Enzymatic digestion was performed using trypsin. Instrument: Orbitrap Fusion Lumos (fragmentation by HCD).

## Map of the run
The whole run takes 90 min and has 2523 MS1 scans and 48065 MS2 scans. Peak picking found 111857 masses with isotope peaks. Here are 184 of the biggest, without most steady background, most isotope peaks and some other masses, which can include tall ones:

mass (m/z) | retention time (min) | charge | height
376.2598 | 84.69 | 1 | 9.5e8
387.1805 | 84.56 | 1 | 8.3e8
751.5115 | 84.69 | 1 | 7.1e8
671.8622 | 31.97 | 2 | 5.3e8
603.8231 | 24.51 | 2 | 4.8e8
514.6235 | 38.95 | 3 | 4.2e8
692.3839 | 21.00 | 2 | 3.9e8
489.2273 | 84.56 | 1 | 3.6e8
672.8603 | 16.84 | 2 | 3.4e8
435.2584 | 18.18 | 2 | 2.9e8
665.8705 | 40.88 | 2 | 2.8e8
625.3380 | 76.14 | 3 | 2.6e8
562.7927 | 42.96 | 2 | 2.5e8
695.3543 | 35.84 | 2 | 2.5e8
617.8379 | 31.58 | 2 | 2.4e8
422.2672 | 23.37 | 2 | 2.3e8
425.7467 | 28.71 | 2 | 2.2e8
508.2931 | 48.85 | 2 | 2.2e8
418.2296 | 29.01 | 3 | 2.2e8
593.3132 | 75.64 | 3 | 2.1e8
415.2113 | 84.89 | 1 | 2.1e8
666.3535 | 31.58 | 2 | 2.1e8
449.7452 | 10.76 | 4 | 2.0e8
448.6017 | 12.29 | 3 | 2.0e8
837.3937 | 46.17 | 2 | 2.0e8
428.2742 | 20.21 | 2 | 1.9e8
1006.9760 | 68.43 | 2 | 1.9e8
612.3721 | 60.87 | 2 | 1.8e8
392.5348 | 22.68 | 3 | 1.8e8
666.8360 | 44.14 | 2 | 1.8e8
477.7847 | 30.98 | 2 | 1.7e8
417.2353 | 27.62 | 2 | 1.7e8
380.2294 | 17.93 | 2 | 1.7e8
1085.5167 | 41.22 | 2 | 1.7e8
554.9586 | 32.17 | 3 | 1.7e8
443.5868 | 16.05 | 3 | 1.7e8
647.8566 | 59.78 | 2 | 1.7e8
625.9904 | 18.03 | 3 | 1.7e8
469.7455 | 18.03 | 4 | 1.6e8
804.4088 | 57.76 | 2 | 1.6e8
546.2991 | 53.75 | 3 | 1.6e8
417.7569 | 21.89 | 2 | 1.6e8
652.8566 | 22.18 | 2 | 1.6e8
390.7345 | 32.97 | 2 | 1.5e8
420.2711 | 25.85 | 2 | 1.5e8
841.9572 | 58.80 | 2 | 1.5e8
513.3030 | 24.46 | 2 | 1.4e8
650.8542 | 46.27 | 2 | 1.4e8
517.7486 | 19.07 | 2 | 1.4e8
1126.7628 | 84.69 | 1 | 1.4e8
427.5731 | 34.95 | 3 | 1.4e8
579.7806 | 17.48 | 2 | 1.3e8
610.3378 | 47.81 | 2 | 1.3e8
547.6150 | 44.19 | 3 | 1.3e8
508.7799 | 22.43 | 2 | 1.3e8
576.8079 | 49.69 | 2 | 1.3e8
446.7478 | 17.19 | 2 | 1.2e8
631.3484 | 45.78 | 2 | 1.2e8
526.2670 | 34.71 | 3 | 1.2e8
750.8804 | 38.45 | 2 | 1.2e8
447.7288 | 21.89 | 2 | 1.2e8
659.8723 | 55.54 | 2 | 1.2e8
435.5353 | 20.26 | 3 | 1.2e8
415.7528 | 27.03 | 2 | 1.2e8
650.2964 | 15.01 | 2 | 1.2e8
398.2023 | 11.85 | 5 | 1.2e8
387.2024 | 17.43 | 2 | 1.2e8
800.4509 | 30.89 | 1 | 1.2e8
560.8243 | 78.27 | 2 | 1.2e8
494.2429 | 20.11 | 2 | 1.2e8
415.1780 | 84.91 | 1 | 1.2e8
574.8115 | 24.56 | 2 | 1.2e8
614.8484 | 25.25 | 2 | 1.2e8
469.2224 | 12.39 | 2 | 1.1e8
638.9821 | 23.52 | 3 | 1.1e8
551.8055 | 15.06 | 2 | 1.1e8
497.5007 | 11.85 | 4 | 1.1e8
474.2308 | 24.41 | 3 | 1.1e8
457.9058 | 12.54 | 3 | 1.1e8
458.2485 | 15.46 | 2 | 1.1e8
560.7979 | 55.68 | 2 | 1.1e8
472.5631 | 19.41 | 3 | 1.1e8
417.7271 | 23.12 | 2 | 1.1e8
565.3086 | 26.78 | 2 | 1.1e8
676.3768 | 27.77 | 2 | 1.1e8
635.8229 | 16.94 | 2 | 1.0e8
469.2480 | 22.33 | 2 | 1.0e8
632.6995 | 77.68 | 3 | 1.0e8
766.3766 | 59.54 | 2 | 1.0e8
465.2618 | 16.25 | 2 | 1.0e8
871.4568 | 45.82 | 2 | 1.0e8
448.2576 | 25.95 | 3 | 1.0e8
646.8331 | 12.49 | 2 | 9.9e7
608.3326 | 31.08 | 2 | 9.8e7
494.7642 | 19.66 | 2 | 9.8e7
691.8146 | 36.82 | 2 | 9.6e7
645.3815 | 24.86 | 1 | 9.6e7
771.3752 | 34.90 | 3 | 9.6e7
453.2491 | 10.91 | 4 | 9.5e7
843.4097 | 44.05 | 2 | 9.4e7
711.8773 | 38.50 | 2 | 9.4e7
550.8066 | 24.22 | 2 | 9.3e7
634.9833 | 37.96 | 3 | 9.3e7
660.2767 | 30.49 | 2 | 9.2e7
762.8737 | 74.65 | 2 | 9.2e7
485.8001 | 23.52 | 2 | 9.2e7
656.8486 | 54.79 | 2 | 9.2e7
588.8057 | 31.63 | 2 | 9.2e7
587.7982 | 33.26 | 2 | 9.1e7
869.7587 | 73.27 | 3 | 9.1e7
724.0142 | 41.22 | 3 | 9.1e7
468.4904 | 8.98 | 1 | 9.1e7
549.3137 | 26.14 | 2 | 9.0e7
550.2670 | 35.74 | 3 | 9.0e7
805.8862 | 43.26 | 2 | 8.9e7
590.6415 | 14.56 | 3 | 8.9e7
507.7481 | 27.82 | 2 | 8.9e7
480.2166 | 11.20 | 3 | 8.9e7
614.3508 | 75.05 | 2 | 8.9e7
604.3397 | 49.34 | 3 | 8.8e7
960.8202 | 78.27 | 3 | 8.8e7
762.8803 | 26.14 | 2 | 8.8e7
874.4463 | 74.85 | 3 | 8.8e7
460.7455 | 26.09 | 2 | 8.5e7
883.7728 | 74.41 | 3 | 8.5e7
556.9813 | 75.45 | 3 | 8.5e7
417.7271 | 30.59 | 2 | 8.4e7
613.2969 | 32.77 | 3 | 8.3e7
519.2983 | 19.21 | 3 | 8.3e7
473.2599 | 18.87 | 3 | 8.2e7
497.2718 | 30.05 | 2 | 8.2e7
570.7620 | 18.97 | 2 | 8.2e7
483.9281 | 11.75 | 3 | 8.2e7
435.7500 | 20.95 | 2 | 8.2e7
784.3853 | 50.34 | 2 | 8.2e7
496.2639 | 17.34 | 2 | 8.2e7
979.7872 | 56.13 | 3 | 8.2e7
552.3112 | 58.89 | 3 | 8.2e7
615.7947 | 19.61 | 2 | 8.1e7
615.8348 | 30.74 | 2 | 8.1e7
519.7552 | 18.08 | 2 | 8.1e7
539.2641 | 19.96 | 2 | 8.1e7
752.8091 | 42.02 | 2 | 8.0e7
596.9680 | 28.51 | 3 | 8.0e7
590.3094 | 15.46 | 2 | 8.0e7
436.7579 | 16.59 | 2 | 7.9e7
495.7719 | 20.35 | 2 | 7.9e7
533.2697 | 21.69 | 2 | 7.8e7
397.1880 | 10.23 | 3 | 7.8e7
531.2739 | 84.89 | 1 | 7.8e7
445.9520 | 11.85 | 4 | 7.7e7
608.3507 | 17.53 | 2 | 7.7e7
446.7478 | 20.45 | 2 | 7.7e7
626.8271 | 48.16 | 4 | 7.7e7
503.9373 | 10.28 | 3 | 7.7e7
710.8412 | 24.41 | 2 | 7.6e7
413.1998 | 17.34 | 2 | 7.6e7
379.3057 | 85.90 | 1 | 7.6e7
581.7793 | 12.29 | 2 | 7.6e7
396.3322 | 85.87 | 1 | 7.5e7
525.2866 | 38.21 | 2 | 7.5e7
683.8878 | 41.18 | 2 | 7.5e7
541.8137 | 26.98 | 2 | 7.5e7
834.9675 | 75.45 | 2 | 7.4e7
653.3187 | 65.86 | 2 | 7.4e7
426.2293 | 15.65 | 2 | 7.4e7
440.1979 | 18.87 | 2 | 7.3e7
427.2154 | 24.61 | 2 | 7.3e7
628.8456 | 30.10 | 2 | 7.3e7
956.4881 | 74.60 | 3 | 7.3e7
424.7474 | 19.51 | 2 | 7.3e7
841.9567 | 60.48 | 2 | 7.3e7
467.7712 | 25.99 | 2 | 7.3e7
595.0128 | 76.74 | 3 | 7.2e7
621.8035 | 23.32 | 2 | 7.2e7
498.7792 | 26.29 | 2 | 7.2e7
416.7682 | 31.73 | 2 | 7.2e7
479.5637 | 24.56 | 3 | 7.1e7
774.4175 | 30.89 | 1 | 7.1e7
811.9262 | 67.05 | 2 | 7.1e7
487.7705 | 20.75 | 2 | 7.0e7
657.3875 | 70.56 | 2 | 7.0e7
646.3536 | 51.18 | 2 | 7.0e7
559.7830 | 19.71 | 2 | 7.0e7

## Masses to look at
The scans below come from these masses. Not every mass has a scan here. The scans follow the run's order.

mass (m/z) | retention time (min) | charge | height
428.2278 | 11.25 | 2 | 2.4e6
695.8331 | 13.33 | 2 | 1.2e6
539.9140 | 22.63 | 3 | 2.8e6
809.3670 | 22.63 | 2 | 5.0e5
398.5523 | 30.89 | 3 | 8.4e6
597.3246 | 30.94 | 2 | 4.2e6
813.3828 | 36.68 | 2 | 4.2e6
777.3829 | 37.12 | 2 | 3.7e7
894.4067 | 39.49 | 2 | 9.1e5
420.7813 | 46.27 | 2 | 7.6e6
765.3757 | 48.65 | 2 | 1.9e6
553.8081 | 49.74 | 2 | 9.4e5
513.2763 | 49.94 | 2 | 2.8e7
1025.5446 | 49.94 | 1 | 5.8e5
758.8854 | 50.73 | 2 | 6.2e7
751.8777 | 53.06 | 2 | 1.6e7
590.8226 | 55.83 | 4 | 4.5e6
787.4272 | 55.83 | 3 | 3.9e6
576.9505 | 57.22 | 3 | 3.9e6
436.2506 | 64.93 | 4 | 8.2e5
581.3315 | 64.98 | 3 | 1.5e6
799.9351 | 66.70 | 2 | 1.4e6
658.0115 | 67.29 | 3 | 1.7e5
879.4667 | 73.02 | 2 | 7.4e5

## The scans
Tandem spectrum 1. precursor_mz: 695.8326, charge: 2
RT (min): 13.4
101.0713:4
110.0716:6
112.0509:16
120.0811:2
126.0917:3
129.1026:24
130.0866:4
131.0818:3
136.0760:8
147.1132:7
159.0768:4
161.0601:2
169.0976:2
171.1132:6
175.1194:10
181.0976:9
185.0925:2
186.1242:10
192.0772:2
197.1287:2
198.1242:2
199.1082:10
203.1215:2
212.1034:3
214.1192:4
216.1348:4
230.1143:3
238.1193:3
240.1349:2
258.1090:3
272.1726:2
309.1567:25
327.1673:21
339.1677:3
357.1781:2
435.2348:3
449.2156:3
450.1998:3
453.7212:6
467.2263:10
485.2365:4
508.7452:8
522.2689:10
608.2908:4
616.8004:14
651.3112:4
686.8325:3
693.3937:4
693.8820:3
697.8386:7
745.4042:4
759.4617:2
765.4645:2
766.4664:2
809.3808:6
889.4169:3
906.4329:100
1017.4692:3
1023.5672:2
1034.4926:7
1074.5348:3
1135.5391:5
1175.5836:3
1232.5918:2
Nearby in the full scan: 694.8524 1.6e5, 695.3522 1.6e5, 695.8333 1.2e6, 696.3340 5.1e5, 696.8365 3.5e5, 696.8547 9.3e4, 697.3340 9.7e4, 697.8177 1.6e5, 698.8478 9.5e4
Suggested sequence: GTPTQPGTESPYR
Est. probability: 0.99
Peak identities: 101.0713: imm Q, 131.0818: a2, 136.0760: imm Y, 159.0768: b2, 171.1132: int(TP-CO), 175.1194: y1, 181.0976: int(TP-H2O), 185.0925: int(SP), 199.1082: int(TP), 212.1034: int(TQ-H2O), 230.1143: int(TQ), 238.1193: b3-H2O, 309.1567: int(PTQ-H2O), 327.1673: int(PTQ), 339.1677: b4-H2O, 357.1781: b4, 435.2348: y3, 453.7212: y8^2, 467.2263: b5-H2O, 485.2365: b5, 508.7452: y9-H2O^2, 522.2689: y4, 608.2908: y11-NH3^2, 616.8004: y11^2, 651.3112: y5, 686.8325: precursor-H2O^2, 809.3808: y7, 906.4329: y8, 1017.4692: y9-NH3, 1034.4926: y9, 1135.5391: y10, 1232.5918: y11

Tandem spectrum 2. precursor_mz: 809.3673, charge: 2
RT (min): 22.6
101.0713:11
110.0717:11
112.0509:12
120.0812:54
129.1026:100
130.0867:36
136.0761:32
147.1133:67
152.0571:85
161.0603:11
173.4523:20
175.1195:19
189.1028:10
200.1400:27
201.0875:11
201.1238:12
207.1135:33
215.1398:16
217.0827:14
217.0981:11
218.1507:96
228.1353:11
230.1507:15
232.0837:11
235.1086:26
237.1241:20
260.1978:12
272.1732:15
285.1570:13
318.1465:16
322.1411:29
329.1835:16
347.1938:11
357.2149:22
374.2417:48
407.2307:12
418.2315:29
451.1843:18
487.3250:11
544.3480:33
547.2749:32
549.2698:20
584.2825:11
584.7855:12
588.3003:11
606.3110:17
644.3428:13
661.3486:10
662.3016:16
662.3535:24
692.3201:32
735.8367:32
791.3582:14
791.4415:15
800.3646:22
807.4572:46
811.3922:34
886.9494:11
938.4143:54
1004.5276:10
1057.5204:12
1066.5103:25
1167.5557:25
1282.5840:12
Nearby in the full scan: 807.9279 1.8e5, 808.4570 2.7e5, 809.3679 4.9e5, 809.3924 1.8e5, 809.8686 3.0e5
Suggested sequence: FSTDTKEFDEAEAK
Est. probability: 0.99
Peak identities: 120.0812: imm F, 129.1026: y1-H2O, 130.0867: y1-NH3, 147.1133: y1, 200.1400: y2-H2O, 201.0875: int(EA), 201.1238: y2-NH3, 207.1135: a2, 217.0827: int(TD), 217.0981: b2-H2O, 218.1507: y2, 230.1507: int(TK), 235.1086: b2, 318.1465: b3-H2O, 329.1835: y3-H2O, 347.1938: y3, 418.2315: y4, 451.1843: b4, 547.2749: y5, 584.2825: y10^2, 584.7855: y10^2 iso1, 662.3016: y6, 692.3201: y12^2, 735.8367: y13^2, 791.3582: b7-H2O, 800.3646: precursor-H2O^2, 938.4143: y8, 1066.5103: y9, 1167.5557: y10, 1282.5840: y11

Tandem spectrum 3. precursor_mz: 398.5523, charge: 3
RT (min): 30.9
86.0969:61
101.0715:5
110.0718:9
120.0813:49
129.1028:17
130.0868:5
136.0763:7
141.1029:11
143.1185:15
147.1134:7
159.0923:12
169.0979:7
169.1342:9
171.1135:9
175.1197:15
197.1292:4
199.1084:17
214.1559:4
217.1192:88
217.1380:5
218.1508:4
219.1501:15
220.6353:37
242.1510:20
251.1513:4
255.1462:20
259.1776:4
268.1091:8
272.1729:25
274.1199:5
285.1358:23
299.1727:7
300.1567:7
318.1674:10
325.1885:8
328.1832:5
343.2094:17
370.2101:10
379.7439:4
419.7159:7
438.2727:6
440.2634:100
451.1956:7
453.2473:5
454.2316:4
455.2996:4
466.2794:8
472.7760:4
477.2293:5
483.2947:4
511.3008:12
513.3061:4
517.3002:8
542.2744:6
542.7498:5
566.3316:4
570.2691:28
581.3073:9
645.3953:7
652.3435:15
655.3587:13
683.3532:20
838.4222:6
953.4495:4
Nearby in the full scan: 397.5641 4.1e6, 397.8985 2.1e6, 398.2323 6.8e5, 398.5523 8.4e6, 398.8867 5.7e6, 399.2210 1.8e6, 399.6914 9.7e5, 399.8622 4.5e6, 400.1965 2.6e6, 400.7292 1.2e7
Suggested sequence: FHLDGIAPAPR
Est. probability: 0.99
Peak identities: 86.0969: imm L/I, 110.0718: imm H, 120.0813: imm F, 141.1029: int(AP-CO), 143.1185: int(GI-CO), 169.0979: int(AP), 171.1135: int(GI), 175.1197: y1, 220.6353: y4^2, 242.1510: int(GIA), 251.1513: int(HL), 255.1462: y2-NH3, 272.1729: y2, 285.1358: b2, 343.2094: y3, 440.2634: y4, 511.3008: y5, 542.2744: a5, 570.2691: b5, 655.3587: a6, 683.3532: b6

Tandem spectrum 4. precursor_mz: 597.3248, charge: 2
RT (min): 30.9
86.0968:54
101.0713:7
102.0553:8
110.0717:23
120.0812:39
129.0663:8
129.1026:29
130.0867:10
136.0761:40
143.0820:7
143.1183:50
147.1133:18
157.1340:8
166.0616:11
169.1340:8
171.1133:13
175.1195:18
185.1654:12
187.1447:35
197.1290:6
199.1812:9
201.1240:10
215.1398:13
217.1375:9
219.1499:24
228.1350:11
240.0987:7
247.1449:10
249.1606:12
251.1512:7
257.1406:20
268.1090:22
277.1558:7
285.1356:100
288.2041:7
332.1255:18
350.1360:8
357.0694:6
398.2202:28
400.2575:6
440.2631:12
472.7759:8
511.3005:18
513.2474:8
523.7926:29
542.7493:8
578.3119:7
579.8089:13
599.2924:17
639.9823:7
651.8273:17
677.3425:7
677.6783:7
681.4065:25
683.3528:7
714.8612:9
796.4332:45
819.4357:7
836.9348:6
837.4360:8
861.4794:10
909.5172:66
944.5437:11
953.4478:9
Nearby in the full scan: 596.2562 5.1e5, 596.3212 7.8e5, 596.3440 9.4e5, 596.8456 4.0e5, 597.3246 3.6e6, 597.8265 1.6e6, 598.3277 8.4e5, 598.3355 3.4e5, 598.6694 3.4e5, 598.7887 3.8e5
The same neutral mass as scan 3, in a different charge state and at about the same time. Shared peaks include scan 3's b2, b6, y1, y4 and y5.
Suggested sequence: FHLDGIAPAPR
Est. probability: 0.99
Peak identities: 86.0968: imm L/I, 110.0717: imm H, 120.0812: imm F, 143.1183: int(GI-CO), 171.1133: int(GI), 175.1195: y1, 251.1512: int(HL), 257.1406: a2, 285.1356: b2, 398.2202: b3, 440.2631: y4, 511.3005: y5, 513.2474: b4, 523.7926: y10^2, 681.4065: y7, 683.3528: b6, 796.4332: y8, 909.5172: y9

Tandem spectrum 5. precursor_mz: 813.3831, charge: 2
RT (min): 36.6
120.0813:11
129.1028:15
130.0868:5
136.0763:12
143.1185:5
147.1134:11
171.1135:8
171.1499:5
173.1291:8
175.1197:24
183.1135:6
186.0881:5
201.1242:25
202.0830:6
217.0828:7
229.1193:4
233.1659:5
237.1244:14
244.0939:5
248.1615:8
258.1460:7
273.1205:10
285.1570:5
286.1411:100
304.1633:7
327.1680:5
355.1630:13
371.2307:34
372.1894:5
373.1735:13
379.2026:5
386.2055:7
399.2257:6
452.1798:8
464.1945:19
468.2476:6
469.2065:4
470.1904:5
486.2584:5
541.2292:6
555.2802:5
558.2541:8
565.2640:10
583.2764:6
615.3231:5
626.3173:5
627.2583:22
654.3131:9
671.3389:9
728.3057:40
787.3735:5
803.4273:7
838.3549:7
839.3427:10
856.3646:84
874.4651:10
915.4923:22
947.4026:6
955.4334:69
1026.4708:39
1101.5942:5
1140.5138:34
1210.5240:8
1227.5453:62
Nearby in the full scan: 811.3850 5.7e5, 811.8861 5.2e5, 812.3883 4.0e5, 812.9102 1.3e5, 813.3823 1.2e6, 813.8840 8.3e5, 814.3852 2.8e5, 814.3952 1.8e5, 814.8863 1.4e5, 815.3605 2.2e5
Suggested sequence: IGDISNAVQTYC(+57.02)ER
Est. probability: 0.99
Peak identities: 136.0763: imm Y, 143.1185: a2, 171.1135: b2, 173.1291: int(IS-CO), 175.1197: y1, 183.1135: int(IS-H2O), 186.0881: int(NA), 201.1242: int(IS), 202.0830: int(SN), 229.1193: int(DI), 258.1460: a3, 273.1205: int(SNA), 285.1570: int(NAV), 286.1411: b3, 304.1633: y2, 371.2307: a4, 372.1894: int(SNAV), 373.1735: int(GDIS), 386.2055: int(ISNA), 399.2257: b4, 464.1945: y3, 468.2476: b5-H2O, 486.2584: b5, 583.2764: b6-NH3, 627.2583: y4, 654.3131: b7-NH3, 671.3389: b7, 728.3057: y5, 838.3549: y6-H2O, 839.3427: y6-NH3, 856.3646: y6, 955.4334: y7, 1026.4708: y8, 1140.5138: y9, 1210.5240: y10-NH3, 1227.5453: y10

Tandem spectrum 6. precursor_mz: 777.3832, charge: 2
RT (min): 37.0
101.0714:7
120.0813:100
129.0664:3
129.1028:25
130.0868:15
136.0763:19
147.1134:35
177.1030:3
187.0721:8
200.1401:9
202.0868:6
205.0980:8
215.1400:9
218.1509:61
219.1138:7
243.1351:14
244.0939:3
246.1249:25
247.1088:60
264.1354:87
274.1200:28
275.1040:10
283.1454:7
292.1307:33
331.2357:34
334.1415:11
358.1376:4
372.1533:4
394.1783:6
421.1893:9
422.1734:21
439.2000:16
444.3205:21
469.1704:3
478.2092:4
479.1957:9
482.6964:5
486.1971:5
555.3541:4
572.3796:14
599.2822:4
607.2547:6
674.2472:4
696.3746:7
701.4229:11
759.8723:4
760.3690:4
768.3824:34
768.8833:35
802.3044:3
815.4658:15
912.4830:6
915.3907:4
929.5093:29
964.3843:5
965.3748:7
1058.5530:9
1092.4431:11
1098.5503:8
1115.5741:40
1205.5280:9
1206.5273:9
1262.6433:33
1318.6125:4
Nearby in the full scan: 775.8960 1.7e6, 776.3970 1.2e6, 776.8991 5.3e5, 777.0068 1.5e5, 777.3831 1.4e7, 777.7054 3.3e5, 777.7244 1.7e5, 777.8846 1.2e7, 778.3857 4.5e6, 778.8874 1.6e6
Suggested sequence: QYFGENNEQLLAK
Est. probability: 0.99
Peak identities: 101.0714: a1, 120.0813: imm F, 129.1028: y1-H2O, 130.0868: y1-NH3, 136.0763: imm Y, 147.1134: y1, 177.1030: int(FG-CO), 187.0721: int(GE), 200.1401: y2-H2O, 205.0980: int(FG), 218.1509: y2, 244.0939: int(EN), 264.1354: a2, 274.1200: b2-H2O, 275.1040: b2-NH3, 292.1307: b2, 331.2357: y3, 334.1415: int(FGE), 358.1376: int(ENN), 372.1533: int(NEQ), 421.1893: b3-H2O, 422.1734: b3-NH3, 439.2000: b3, 444.3205: y4, 478.2092: b4-H2O, 479.1957: b4-NH3, 486.1971: int(NNEQ), 555.3541: y5-NH3, 572.3796: y5, 607.2547: b5-H2O, 701.4229: y6, 768.3824: precursor-H2O^2, 768.8833: precursor-H2O^2 iso1, 815.4658: y7, 912.4830: y8-NH3, 929.5093: y8, 964.3843: b8-H2O, 965.3748: b8-NH3, 1058.5530: y9, 1092.4431: b9-H2O, 1098.5503: y10-NH3, 1115.5741: y10, 1205.5280: b10-H2O, 1206.5273: b10-H2O iso1, 1262.6433: y11, 1318.6125: b11-H2O

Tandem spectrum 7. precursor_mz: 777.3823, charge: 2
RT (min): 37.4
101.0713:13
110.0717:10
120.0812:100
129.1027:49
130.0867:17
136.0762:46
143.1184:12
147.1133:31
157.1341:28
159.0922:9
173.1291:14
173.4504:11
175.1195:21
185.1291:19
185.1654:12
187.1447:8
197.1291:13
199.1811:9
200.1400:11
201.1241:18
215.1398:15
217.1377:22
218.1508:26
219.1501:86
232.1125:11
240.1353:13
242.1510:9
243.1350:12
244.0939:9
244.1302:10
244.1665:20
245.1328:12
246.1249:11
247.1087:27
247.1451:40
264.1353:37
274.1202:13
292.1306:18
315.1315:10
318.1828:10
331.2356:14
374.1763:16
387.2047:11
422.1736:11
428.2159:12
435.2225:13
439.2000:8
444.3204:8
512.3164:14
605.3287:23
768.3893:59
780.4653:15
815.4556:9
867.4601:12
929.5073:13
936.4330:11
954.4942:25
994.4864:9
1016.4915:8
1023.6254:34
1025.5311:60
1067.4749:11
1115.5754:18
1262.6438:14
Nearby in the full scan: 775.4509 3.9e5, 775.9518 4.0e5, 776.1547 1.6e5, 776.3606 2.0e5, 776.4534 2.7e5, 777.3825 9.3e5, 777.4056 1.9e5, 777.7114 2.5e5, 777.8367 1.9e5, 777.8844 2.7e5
Same precursor as scan 6 and at about the same time. Recurring here: that scan's b3, y1, y2, y3, y4, y8, y10 and y11.
Suggested sequence: QYFGENNEQLLAK
Est. probability: 0.99
Peak identities: 101.0713: a1, 120.0812: imm F, 129.1027: y1-H2O, 130.0867: y1-NH3, 136.0762: imm Y, 147.1133: y1, 200.1400: y2-H2O, 201.1241: y2-NH3, 218.1508: y2, 264.1353: a2, 274.1202: b2-H2O, 292.1306: b2, 331.2356: y3, 422.1736: b3-NH3, 439.2000: b3, 444.3204: y4, 768.3893: precursor-H2O^2, 929.5073: y8, 1115.5754: y10, 1262.6438: y11

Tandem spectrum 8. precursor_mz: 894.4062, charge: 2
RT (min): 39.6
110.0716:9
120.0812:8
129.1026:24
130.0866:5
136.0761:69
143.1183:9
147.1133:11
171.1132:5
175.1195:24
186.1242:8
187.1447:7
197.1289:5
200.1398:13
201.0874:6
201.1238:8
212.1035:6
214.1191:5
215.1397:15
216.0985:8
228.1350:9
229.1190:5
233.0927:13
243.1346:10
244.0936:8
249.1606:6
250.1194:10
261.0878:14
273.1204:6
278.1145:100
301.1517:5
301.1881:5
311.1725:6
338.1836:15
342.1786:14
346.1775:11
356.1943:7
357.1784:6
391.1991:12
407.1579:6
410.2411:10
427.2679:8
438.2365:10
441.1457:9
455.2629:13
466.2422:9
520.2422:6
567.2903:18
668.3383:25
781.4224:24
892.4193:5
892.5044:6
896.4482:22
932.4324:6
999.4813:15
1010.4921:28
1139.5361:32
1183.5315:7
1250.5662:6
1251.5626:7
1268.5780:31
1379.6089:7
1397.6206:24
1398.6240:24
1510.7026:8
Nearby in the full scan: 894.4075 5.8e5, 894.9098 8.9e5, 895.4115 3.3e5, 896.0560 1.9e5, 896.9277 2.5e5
Suggested sequence: YNIEEENDLTTQYR
Est. probability: 0.99
Peak identities: 136.0761: imm Y, 175.1195: y1, 187.1447: int(LT-CO), 197.1289: int(LT-H2O), 200.1398: int(NI-CO), 201.1238: int(DL-CO), 215.1397: int(LT), 216.0985: int(EN-CO), 228.1350: int(NI), 229.1190: int(DL), 243.1346: int(IE), 244.0936: int(EN), 250.1194: a2, 261.0878: b2-NH3, 278.1145: b2, 338.1836: y2, 357.1784: int(NIE), 391.1991: b3, 466.2422: y3, 520.2422: b4, 567.2903: y4, 668.3383: y5, 781.4224: y6, 896.4482: y7, 1010.4921: y8, 1139.5361: y9, 1250.5662: y10-H2O, 1251.5626: y10-NH3, 1268.5780: y10, 1379.6089: y11-H2O, 1397.6206: y11, 1398.6240: y11 iso1, 1510.7026: y12

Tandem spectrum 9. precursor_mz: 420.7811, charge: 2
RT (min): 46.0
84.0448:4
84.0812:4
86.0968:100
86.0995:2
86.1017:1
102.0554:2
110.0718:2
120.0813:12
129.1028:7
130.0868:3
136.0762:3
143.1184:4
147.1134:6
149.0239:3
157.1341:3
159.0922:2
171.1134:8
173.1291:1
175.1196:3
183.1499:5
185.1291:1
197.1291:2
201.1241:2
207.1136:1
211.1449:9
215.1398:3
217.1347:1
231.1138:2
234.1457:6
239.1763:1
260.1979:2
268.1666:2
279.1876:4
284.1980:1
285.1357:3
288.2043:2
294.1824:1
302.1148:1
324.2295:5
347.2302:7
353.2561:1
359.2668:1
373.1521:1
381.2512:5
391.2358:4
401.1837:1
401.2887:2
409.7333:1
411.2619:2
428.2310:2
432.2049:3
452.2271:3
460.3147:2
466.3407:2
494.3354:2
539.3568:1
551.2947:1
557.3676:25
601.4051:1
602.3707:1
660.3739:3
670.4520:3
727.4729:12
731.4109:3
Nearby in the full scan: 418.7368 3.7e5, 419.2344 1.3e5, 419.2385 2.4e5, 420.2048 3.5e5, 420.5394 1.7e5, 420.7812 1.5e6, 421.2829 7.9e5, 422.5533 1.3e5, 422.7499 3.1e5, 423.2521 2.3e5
Suggested sequence: IGLPLISK
Est. probability: 0.95
Peak identities: 84.0812: imm K-NH3, 86.0968: imm L/I, 129.1028: y1-H2O, 130.0868: y1-NH3, 143.1184: a2, 147.1134: y1, 171.1134: b2, 173.1291: int(IS-CO), 183.1499: int(LP-CO), 201.1241: int(IS), 211.1449: int(LP), 234.1457: y2, 268.1666: int(GLP), 279.1876: y5^2, 284.1980: b3, 324.2295: int(LPL), 347.2302: y3, 353.2561: a4, 381.2512: b4, 411.2619: int(PLIS), 460.3147: y4, 466.3407: a5, 494.3354: b5, 539.3568: y5-H2O, 557.3676: y5, 670.4520: y6, 727.4729: y7

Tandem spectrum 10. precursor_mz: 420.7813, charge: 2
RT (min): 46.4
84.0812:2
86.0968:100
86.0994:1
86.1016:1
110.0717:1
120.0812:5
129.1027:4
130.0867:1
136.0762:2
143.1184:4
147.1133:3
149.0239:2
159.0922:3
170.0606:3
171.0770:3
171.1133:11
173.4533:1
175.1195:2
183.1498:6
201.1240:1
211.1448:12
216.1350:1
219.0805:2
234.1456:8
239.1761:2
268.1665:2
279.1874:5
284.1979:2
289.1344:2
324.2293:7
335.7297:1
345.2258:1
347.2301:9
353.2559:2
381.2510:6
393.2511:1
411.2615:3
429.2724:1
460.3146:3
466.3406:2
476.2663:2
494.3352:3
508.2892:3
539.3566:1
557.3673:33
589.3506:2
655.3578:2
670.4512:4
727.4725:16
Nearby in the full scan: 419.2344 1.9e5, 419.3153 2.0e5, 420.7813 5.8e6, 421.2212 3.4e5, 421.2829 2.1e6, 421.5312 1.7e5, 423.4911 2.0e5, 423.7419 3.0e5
Same precursor as scan 9 and at about the same time. Shared peaks include that scan's y1, y2, y3, y4, y5, y5^2, y6 and y7.
Suggested sequence: IGLPLISK
Est. probability: 0.95
Peak identities: 84.0812: imm K-NH3, 86.0968: imm L/I, 129.1027: y1-H2O, 130.0867: y1-NH3, 143.1184: a2, 147.1133: y1, 171.1133: b2, 183.1498: int(LP-CO), 201.1240: int(IS), 211.1448: int(LP), 216.1350: y2-H2O, 234.1456: y2, 268.1665: int(GLP), 279.1874: y5^2, 284.1979: b3, 324.2293: int(LPL), 335.7297: y6^2, 347.2301: y3, 353.2559: a4, 381.2510: b4, 411.2615: int(PLIS), 460.3146: y4, 466.3406: a5, 494.3352: b5, 539.3566: y5-H2O, 557.3673: y5, 670.4512: y6, 727.4725: y7

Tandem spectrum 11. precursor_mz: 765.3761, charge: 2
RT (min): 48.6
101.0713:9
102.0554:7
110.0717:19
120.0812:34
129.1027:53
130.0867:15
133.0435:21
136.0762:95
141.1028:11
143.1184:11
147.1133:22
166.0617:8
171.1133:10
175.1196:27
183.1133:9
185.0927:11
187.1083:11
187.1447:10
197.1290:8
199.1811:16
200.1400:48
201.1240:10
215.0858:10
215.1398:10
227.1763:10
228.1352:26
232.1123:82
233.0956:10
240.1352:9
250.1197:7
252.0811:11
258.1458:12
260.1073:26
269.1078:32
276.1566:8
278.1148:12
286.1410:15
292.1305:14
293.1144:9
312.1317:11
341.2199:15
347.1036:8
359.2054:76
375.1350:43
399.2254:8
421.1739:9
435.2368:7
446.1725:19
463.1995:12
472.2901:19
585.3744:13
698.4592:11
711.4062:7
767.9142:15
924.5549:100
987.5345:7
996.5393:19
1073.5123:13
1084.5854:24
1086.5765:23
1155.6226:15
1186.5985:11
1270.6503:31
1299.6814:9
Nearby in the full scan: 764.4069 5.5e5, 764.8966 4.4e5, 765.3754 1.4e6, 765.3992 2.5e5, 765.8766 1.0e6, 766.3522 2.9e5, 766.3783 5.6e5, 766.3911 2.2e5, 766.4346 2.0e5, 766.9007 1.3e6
Suggested sequence: C(+57.02)VDAC(+57.02)PELLIPSR
Est. probability: 0.99
Peak identities: 102.0554: imm E, 133.0435: a1, 175.1196: y1, 185.0927: int(PS), 199.1811: int(LL-CO), 227.1763: int(LL), 232.1123: a2, 260.1073: b2, 286.1410: int(VDA), 341.2199: y6-NH3^2, 347.1036: int(DAC(+57.02)), 359.2054: y3, 375.1350: b3, 446.1725: b4, 472.2901: y4, 585.3744: y5, 698.4592: y6, 924.5549: y8, 1084.5854: y9, 1155.6226: y10, 1270.6503: y11

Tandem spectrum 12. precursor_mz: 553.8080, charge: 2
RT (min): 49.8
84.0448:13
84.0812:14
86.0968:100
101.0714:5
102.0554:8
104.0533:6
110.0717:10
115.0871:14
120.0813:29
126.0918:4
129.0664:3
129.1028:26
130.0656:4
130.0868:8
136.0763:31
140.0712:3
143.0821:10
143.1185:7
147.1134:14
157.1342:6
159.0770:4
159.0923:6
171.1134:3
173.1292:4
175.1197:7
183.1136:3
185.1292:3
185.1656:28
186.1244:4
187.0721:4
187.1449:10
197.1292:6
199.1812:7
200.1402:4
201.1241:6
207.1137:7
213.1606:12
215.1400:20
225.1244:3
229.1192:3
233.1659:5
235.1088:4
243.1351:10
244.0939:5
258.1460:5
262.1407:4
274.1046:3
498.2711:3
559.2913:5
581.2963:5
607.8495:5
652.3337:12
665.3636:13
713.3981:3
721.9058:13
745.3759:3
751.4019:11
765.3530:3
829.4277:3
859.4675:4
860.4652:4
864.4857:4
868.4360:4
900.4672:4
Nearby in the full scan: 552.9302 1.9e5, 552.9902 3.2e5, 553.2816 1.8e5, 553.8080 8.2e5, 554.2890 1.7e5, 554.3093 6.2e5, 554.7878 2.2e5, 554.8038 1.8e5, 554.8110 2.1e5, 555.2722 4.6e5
Suggested sequence: ELIVAAFTDK
Est. probability: 0.99
Peak identities: 84.0448: imm E-H2O, 84.0812: imm K-NH3, 86.0968: imm L/I, 102.0554: a1, 120.0813: imm F, 129.1028: y1-H2O, 130.0868: y1-NH3, 147.1134: y1, 215.1400: a2, 225.1244: b2-H2O, 243.1351: b2, 262.1407: y2, 581.2963: y5, 652.3337: y6, 751.4019: y7, 864.4857: y8

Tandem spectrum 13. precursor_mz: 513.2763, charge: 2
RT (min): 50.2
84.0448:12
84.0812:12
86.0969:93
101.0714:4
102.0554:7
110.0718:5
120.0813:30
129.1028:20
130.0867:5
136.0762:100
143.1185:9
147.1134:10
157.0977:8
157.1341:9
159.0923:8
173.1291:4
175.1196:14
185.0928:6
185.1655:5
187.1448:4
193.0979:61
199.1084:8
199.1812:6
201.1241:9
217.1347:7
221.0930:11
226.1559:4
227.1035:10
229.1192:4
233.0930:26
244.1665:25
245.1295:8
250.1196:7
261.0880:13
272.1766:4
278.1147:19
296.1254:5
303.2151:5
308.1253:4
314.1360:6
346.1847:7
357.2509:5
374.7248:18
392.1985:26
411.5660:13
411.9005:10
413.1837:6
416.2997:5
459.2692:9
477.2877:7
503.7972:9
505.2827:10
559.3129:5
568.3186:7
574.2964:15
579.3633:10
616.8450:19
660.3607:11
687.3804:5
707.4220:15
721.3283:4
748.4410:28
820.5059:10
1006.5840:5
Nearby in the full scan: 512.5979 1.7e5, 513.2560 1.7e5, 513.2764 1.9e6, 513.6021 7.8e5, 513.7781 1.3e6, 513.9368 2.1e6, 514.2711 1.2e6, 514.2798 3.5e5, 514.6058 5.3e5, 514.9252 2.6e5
Suggested sequence: YNPFFIPK
Est. probability: 0.98
Peak identities: 84.0812: imm K-NH3, 86.0969: imm L/I, 120.0813: imm F, 129.1028: y1-H2O, 130.0867: y1-NH3, 136.0762: imm Y, 147.1134: y1, 217.1347: int(PF-CO), 226.1559: y2-H2O, 244.1665: y2, 245.1295: int(PF), 250.1196: a2, 261.0880: b2-NH3, 278.1147: b2, 357.2509: y3, 374.7248: y6^2, 392.1985: int(PFF), 505.2827: int(PFFI), 748.4410: y6

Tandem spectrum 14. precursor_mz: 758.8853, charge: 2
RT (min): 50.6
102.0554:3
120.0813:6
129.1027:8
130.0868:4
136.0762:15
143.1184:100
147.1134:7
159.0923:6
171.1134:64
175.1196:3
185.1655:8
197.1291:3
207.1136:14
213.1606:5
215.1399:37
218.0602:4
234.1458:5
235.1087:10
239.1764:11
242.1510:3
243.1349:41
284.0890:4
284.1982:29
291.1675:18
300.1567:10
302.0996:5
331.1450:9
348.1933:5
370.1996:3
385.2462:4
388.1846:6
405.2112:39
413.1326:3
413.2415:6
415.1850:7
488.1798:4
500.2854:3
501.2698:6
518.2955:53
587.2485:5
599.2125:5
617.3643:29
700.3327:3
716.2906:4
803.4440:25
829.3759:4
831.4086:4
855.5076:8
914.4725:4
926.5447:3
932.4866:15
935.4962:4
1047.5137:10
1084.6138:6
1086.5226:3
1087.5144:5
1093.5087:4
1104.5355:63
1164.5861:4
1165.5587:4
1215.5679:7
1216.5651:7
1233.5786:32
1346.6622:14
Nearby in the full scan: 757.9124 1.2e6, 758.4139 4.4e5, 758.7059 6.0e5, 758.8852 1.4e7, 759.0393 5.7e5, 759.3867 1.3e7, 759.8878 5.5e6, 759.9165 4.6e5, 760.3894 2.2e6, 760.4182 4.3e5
Suggested sequence: none found

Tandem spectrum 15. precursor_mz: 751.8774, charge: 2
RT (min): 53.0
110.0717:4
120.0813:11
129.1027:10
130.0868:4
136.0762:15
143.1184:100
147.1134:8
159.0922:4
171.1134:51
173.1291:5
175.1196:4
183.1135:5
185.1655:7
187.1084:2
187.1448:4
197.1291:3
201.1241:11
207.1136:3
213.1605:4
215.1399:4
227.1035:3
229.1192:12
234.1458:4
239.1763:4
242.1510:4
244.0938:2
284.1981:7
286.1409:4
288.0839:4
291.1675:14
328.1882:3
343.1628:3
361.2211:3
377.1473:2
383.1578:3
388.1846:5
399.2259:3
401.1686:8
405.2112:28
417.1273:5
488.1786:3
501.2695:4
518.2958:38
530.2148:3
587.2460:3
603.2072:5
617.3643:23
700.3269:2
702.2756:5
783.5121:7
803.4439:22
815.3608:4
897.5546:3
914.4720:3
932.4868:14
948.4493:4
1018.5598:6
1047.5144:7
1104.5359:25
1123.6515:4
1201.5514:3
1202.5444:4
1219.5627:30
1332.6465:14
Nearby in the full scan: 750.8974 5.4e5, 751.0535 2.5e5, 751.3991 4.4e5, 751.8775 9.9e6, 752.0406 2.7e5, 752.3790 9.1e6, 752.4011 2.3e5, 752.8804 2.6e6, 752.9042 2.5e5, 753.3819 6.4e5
Suggested sequence: AVLDGDEWVLNGSK
Est. probability: 0.99
Peak identities: 129.1027: y1-H2O, 130.0868: y1-NH3, 143.1184: a2, 147.1134: y1, 159.0922: imm W, 171.1134: b2, 185.1655: int(VL-CO), 201.1241: int(LD-CO), 213.1605: int(VL), 229.1192: int(LD), 234.1458: y2, 284.1981: b3, 286.1409: int(LDG), 288.0839: int(DGD), 291.1675: y3, 328.1882: int(VLD), 388.1846: y4-NH3, 399.2259: b4, 401.1686: int(LDGD), 405.2112: y4, 417.1273: int(DGDE), 488.1786: int(GDEW), 501.2695: y5-NH3, 518.2958: y5, 617.3643: y6, 803.4439: y7, 914.4720: y8-H2O, 932.4868: y8, 1047.5144: y9, 1104.5359: y10, 1201.5514: y11-H2O, 1202.5444: y11-NH3, 1219.5627: y11, 1332.6465: y12

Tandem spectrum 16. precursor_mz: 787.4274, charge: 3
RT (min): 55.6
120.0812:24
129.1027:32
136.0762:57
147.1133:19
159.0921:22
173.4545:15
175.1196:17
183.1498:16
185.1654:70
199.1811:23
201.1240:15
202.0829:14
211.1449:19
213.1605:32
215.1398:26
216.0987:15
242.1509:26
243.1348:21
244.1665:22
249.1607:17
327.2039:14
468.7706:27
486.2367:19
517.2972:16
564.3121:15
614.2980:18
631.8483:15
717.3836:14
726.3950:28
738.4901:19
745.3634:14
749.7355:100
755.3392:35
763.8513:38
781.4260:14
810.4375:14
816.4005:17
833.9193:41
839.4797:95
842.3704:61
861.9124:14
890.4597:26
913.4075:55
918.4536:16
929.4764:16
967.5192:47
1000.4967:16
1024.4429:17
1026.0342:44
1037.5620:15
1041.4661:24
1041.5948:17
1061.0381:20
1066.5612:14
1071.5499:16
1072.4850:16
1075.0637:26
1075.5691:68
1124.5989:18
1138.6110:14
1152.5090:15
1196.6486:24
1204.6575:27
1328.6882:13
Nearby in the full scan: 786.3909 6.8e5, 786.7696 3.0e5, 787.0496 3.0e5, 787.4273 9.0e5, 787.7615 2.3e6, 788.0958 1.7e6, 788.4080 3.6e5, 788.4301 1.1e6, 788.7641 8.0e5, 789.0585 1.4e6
Suggested sequence: IPVGTLIHC(+57.02)IELRPGQGAAMAR
Est. probability: 0.90
Peak identities: 175.1196: y1, 183.1498: a2, 211.1449: b2, 564.3121: y11^2, 717.3836: y20^3, 749.7355: y21^3, 781.4260: precursor-H2O^3, 833.9193: y15^2, 890.4597: y16^2, 1026.0342: y19^2, 1066.5612: y20-H2O^2, 1075.5691: y20^2

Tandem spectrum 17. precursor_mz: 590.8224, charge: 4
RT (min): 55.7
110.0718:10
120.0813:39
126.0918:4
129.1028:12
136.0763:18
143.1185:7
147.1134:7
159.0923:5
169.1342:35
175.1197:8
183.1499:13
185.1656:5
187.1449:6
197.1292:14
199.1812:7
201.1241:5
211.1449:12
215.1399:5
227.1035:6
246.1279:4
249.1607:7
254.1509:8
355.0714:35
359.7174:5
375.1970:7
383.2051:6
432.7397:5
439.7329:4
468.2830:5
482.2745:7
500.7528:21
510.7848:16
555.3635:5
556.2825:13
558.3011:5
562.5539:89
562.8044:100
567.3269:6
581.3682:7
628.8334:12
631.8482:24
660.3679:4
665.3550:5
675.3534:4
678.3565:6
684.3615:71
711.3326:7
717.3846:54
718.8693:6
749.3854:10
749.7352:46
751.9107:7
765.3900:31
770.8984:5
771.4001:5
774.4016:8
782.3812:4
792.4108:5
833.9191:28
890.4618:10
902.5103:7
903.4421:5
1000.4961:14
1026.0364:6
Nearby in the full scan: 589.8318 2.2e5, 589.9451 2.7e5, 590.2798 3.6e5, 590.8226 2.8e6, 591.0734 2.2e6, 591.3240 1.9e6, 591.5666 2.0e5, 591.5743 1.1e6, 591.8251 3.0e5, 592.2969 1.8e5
The same neutral mass as scan 16, at another charge and at about the same time. Recurring here: that scan's b2, y1, y15^2, y16^2, y19^2, y20^3 and y21^3.
Suggested sequence: IPVGTLIHC(+57.02)IELRPGQGAAMAR
Est. probability: 0.90
Peak identities: 110.0718: imm H, 175.1197: y1, 183.1499: a2, 211.1449: b2, 254.1509: int(PVG), 468.2830: b5, 556.2825: y15^3, 562.5539: y21^4, 562.8044: y21^4 iso1, 581.3682: b6, 628.8334: y12^2, 665.3550: y18^3, 684.3615: y19^3, 717.3846: y20^3, 749.7352: y21^3, 765.3900: y14^2, 833.9191: y15^2, 890.4618: y16^2, 1026.0364: y19^2

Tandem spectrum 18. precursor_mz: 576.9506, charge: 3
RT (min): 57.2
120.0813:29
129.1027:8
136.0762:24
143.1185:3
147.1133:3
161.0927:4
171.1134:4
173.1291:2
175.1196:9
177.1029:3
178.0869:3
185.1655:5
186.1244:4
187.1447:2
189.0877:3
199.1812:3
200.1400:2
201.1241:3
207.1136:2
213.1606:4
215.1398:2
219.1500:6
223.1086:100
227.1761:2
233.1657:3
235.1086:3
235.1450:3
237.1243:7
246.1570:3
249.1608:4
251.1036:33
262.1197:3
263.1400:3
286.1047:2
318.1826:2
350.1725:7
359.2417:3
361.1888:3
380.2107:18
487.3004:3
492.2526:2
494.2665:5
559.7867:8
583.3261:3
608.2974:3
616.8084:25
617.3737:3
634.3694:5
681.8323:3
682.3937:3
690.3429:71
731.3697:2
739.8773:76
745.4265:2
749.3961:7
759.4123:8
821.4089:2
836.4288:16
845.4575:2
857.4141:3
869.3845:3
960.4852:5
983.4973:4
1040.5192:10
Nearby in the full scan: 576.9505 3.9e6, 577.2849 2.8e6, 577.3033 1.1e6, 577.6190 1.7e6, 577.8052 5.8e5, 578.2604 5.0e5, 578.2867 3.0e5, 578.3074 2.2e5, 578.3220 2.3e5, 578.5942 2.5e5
Suggested sequence: SYVFNMLDGEELRR
Est. probability: 0.99
Peak identities: 120.0813: imm F, 136.0762: imm Y, 175.1196: y1, 223.1086: a2, 235.1450: int(YV-CO), 251.1036: b2, 262.1197: int(FN), 263.1400: int(YV), 350.1725: b3, 361.1888: int(VFN), 380.2107: y6^2, 494.2665: y8^2, 559.7867: y9^2, 608.2974: y10-NH3^2, 616.8084: y10^2, 681.8323: y11-NH3^2, 690.3429: y11^2, 731.3697: y12-NH3^2, 739.8773: y12^2, 759.4123: y6, 821.4089: y13^2, 857.4141: y7-NH3
Probable second peptide in the scan: LGFSDFQIAR (2+, m/z 577.30): 171.1134: b2, 246.1570: y2, 318.1826: b3, 359.2417: y3, 487.3004: y4, 634.3694: y5, 749.3961: y6, 836.4288: y7, 983.4973: y8, 1040.5192: y9

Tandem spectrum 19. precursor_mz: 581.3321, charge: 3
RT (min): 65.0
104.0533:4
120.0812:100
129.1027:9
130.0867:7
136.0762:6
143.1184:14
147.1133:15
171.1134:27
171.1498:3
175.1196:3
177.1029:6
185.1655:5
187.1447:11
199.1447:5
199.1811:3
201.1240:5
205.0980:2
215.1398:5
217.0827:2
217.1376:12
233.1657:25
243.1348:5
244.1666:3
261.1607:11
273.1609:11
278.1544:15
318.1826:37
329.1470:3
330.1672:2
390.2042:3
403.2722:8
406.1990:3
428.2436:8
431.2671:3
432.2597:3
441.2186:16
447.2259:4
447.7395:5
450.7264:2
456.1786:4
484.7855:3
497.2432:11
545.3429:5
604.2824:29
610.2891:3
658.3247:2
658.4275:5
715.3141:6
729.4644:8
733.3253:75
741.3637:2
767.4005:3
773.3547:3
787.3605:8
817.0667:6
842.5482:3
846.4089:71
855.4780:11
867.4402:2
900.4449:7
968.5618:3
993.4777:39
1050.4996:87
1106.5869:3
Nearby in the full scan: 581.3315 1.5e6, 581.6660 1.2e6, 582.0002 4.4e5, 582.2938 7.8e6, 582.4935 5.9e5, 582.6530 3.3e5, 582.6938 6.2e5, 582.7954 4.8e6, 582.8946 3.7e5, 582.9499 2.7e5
Suggested sequence: LRDDASELLALLKER
Est. probability: 0.90
Peak identities: 175.1196: y1, 432.2597: y3, 450.7264: b8^2, 545.3429: y4, 658.3247: b6, 658.4275: y5, 729.4644: y6, 787.3605: b7, 842.5482: y7, 900.4449: b8
Probable second peptide in the scan: LGFLEYYMK (2+, m/z 582.29): 147.1133: y1, 171.1134: b2, 278.1544: y2, 318.1826: b3, 431.2671: b4, 441.2186: y3, 604.2824: y4, 733.3253: y5, 846.4089: y6, 993.4777: y7, 1050.4996: y8

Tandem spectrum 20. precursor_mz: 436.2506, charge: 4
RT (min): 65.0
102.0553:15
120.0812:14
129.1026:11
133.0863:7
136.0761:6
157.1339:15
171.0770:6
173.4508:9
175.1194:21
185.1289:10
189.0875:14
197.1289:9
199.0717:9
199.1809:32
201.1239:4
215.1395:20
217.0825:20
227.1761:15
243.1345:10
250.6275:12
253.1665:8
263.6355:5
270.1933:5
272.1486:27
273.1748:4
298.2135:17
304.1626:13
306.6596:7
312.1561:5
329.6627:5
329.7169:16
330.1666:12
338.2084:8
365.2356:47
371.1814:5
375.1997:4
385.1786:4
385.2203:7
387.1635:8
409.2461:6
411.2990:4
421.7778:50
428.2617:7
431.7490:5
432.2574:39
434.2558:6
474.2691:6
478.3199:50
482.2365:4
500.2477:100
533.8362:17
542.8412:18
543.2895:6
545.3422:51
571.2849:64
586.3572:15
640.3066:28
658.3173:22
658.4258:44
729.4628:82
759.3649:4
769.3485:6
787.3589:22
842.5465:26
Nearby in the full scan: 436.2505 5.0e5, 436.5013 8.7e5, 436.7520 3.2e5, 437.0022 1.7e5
Same neutral mass as scan 19, at another charge and at about the same time. Shared peaks include that scan's b6, b7, y1, y3, y4, y5, y6 and y7.
Suggested sequence: LRDDASELLALLKER
Est. probability: 0.99
Peak identities: 102.0553: imm E, 157.1339: int(LA-CO), 175.1194: y1, 185.1289: int(LA), 189.0875: int(SE-CO), 199.0717: int(SE-H2O), 199.1809: int(LL-CO), 215.1395: int(EL-CO), 217.0825: int(SE), 227.1761: int(LL), 243.1345: int(EL), 250.6275: b4^2, 253.1665: b2-NH3, 270.1933: b2, 273.1748: y4^2, 298.2135: int(LLA), 304.1626: y2, 312.1561: int(SEL-H2O), 329.6627: b6^2, 329.7169: y5^2, 330.1666: int(SEL), 365.2356: y6^2, 385.1786: b7-H2O^2, 385.2203: b3, 387.1635: int(RDD), 411.2990: int(LLAL), 421.7778: y7^2, 431.7490: precursor-H2O^4, 432.2574: y3, 478.3199: y8^2, 482.2365: b4-H2O, 500.2477: b4, 533.8362: y9-H2O^2, 542.8412: y9^2, 543.2895: a5, 545.3422: y4, 571.2849: b5, 586.3572: y10^2, 640.3066: b6-H2O, 658.3173: b6, 658.4258: y5, 729.4628: y6, 759.3649: a7, 769.3485: b7-H2O, 787.3589: b7, 842.5465: y7

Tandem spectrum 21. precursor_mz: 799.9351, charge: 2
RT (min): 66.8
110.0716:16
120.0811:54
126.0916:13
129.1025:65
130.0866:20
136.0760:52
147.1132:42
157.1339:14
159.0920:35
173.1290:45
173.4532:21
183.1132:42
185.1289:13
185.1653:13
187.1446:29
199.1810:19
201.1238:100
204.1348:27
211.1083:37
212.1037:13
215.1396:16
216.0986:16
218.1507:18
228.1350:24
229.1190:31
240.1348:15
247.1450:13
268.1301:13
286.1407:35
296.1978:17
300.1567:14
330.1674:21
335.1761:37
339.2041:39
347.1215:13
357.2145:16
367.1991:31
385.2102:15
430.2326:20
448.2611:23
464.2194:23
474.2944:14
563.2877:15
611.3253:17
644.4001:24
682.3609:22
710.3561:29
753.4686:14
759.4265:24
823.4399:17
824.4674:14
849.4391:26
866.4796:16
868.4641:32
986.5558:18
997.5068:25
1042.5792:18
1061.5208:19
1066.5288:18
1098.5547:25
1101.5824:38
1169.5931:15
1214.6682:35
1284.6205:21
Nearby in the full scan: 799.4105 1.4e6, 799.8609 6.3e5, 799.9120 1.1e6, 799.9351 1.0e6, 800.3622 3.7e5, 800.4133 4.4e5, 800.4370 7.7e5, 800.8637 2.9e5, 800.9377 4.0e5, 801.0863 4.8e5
Suggested sequence: EVGVLDNLDGIEVVK
Est. probability: 0.99
Peak identities: 129.1025: y1-H2O, 130.0866: y1-NH3, 147.1132: y1, 201.1238: a2, 211.1083: b2-H2O, 229.1190: b2, 268.1301: b3-H2O, 286.1407: b3, 300.1567: int(GIE), 357.2145: a4, 367.1991: b4-H2O, 385.2102: b4, 474.2944: y4, 644.4001: y6, 759.4265: y7, 986.5558: y9, 1101.5824: y10, 1214.6682: y11
Probable second peptide in the scan: VTLDATESVAYIMGK (2+, m/z 799.41): 204.1348: y2, 335.1761: y3, 448.2611: y4, 611.3253: y5, 682.3609: y6, 868.4641: y8, 997.5068: y9, 1098.5547: y10, 1169.5931: y11, 1284.6205: y12

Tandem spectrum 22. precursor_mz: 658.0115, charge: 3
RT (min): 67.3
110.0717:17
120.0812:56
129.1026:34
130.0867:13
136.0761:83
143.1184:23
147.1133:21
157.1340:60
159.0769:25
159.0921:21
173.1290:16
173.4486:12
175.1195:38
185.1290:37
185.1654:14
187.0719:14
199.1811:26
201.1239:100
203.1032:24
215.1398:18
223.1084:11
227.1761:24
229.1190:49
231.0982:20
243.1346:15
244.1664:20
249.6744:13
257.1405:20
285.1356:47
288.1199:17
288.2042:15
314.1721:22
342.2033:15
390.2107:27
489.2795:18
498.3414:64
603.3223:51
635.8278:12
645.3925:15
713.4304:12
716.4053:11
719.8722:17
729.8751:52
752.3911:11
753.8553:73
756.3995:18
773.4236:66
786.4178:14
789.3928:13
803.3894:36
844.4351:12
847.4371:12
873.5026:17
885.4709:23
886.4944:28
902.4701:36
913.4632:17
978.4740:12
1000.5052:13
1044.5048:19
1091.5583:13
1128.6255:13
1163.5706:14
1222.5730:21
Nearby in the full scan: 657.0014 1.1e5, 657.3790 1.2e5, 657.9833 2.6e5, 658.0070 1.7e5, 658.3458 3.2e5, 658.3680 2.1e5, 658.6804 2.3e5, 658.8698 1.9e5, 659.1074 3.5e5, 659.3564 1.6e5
Suggested sequence: TEGIIPAIESAHAIAYGMK
Est. probability: 0.75
Peak identities: 110.0717: imm H, 129.1026: y1-H2O, 130.0867: y1-NH3, 136.0761: imm Y, 147.1133: y1, 203.1032: a2, 231.0982: b2, 288.1199: b3, 729.8751: y14^2, 786.4178: y15^2, 913.4632: b18^2
Probable second peptide in the scan: DLLSSYEYDGDNTPIIR (3+, m/z 657.65): 175.1195: y1, 229.1190: b2, 288.2042: y2, 342.2033: b3, 498.3414: y4, 713.4304: y6, 1000.5052: y9, 1163.5706: y10

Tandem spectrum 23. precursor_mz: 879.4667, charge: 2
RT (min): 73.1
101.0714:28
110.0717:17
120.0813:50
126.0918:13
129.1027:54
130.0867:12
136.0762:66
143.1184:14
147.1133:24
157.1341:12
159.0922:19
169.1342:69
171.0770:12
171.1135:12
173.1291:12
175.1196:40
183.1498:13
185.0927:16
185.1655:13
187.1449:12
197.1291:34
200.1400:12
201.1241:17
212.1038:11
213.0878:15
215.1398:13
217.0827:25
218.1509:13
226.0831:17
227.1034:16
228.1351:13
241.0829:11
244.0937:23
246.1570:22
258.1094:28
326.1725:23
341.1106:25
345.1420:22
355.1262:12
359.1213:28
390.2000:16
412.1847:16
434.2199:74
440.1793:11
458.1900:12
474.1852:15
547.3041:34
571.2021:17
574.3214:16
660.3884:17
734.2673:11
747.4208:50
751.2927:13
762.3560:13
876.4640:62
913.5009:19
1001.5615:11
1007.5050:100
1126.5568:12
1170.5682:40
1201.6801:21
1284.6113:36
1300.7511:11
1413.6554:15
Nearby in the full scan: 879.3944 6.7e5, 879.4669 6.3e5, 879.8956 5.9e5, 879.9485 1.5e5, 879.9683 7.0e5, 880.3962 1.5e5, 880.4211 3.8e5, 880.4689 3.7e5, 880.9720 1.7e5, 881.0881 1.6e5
Suggested sequence: ENDVVSLNSILAIDQK
Est. probability: 0.90
Peak identities: 101.0714: imm Q, 129.1027: y1-H2O, 130.0867: y1-NH3, 147.1133: y1, 226.0831: b2-H2O, 244.0937: b2, 341.1106: b3-H2O, 359.1213: b3, 390.2000: y3, 440.1793: b4-H2O, 458.1900: b4, 574.3214: y5, 1001.5615: y9, 1201.6801: y11, 1300.7511: y12

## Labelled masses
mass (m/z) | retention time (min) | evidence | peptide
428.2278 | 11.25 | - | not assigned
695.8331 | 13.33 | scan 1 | GTPTQPGTESPYR
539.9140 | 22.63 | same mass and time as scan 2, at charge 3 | FSTDTKEFDEAEAK
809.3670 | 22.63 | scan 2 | FSTDTKEFDEAEAK
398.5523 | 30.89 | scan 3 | FHLDGIAPAPR
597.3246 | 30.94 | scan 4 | FHLDGIAPAPR
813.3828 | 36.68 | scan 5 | IGDISNAVQTYC(+57.02)ER
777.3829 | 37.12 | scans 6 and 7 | QYFGENNEQLLAK
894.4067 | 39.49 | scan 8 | YNIEEENDLTTQYR
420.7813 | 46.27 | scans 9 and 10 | IGLPLISK
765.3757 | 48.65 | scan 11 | C(+57.02)VDAC(+57.02)PELLIPSR
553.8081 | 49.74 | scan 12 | ELIVAAFTDK
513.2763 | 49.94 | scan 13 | YNPFFIPK
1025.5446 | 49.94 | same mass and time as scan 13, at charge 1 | YNPFFIPK
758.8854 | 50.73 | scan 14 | not assigned
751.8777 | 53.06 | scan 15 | AVLDGDEWVLNGSK
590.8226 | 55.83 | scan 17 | IPVGTLIHC(+57.02)IELRPGQGAAMAR
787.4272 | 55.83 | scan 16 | IPVGTLIHC(+57.02)IELRPGQGAAMAR
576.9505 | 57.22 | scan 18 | SYVFNMLDGEELRR
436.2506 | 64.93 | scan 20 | LRDDASELLALLKER
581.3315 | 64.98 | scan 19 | LRDDASELLALLKER
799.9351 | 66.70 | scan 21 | EVGVLDNLDGIEVVK
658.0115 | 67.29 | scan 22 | TEGIIPAIESAHAIAYGMK (uncertain)
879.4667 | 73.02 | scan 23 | ENDVVSLNSILAIDQK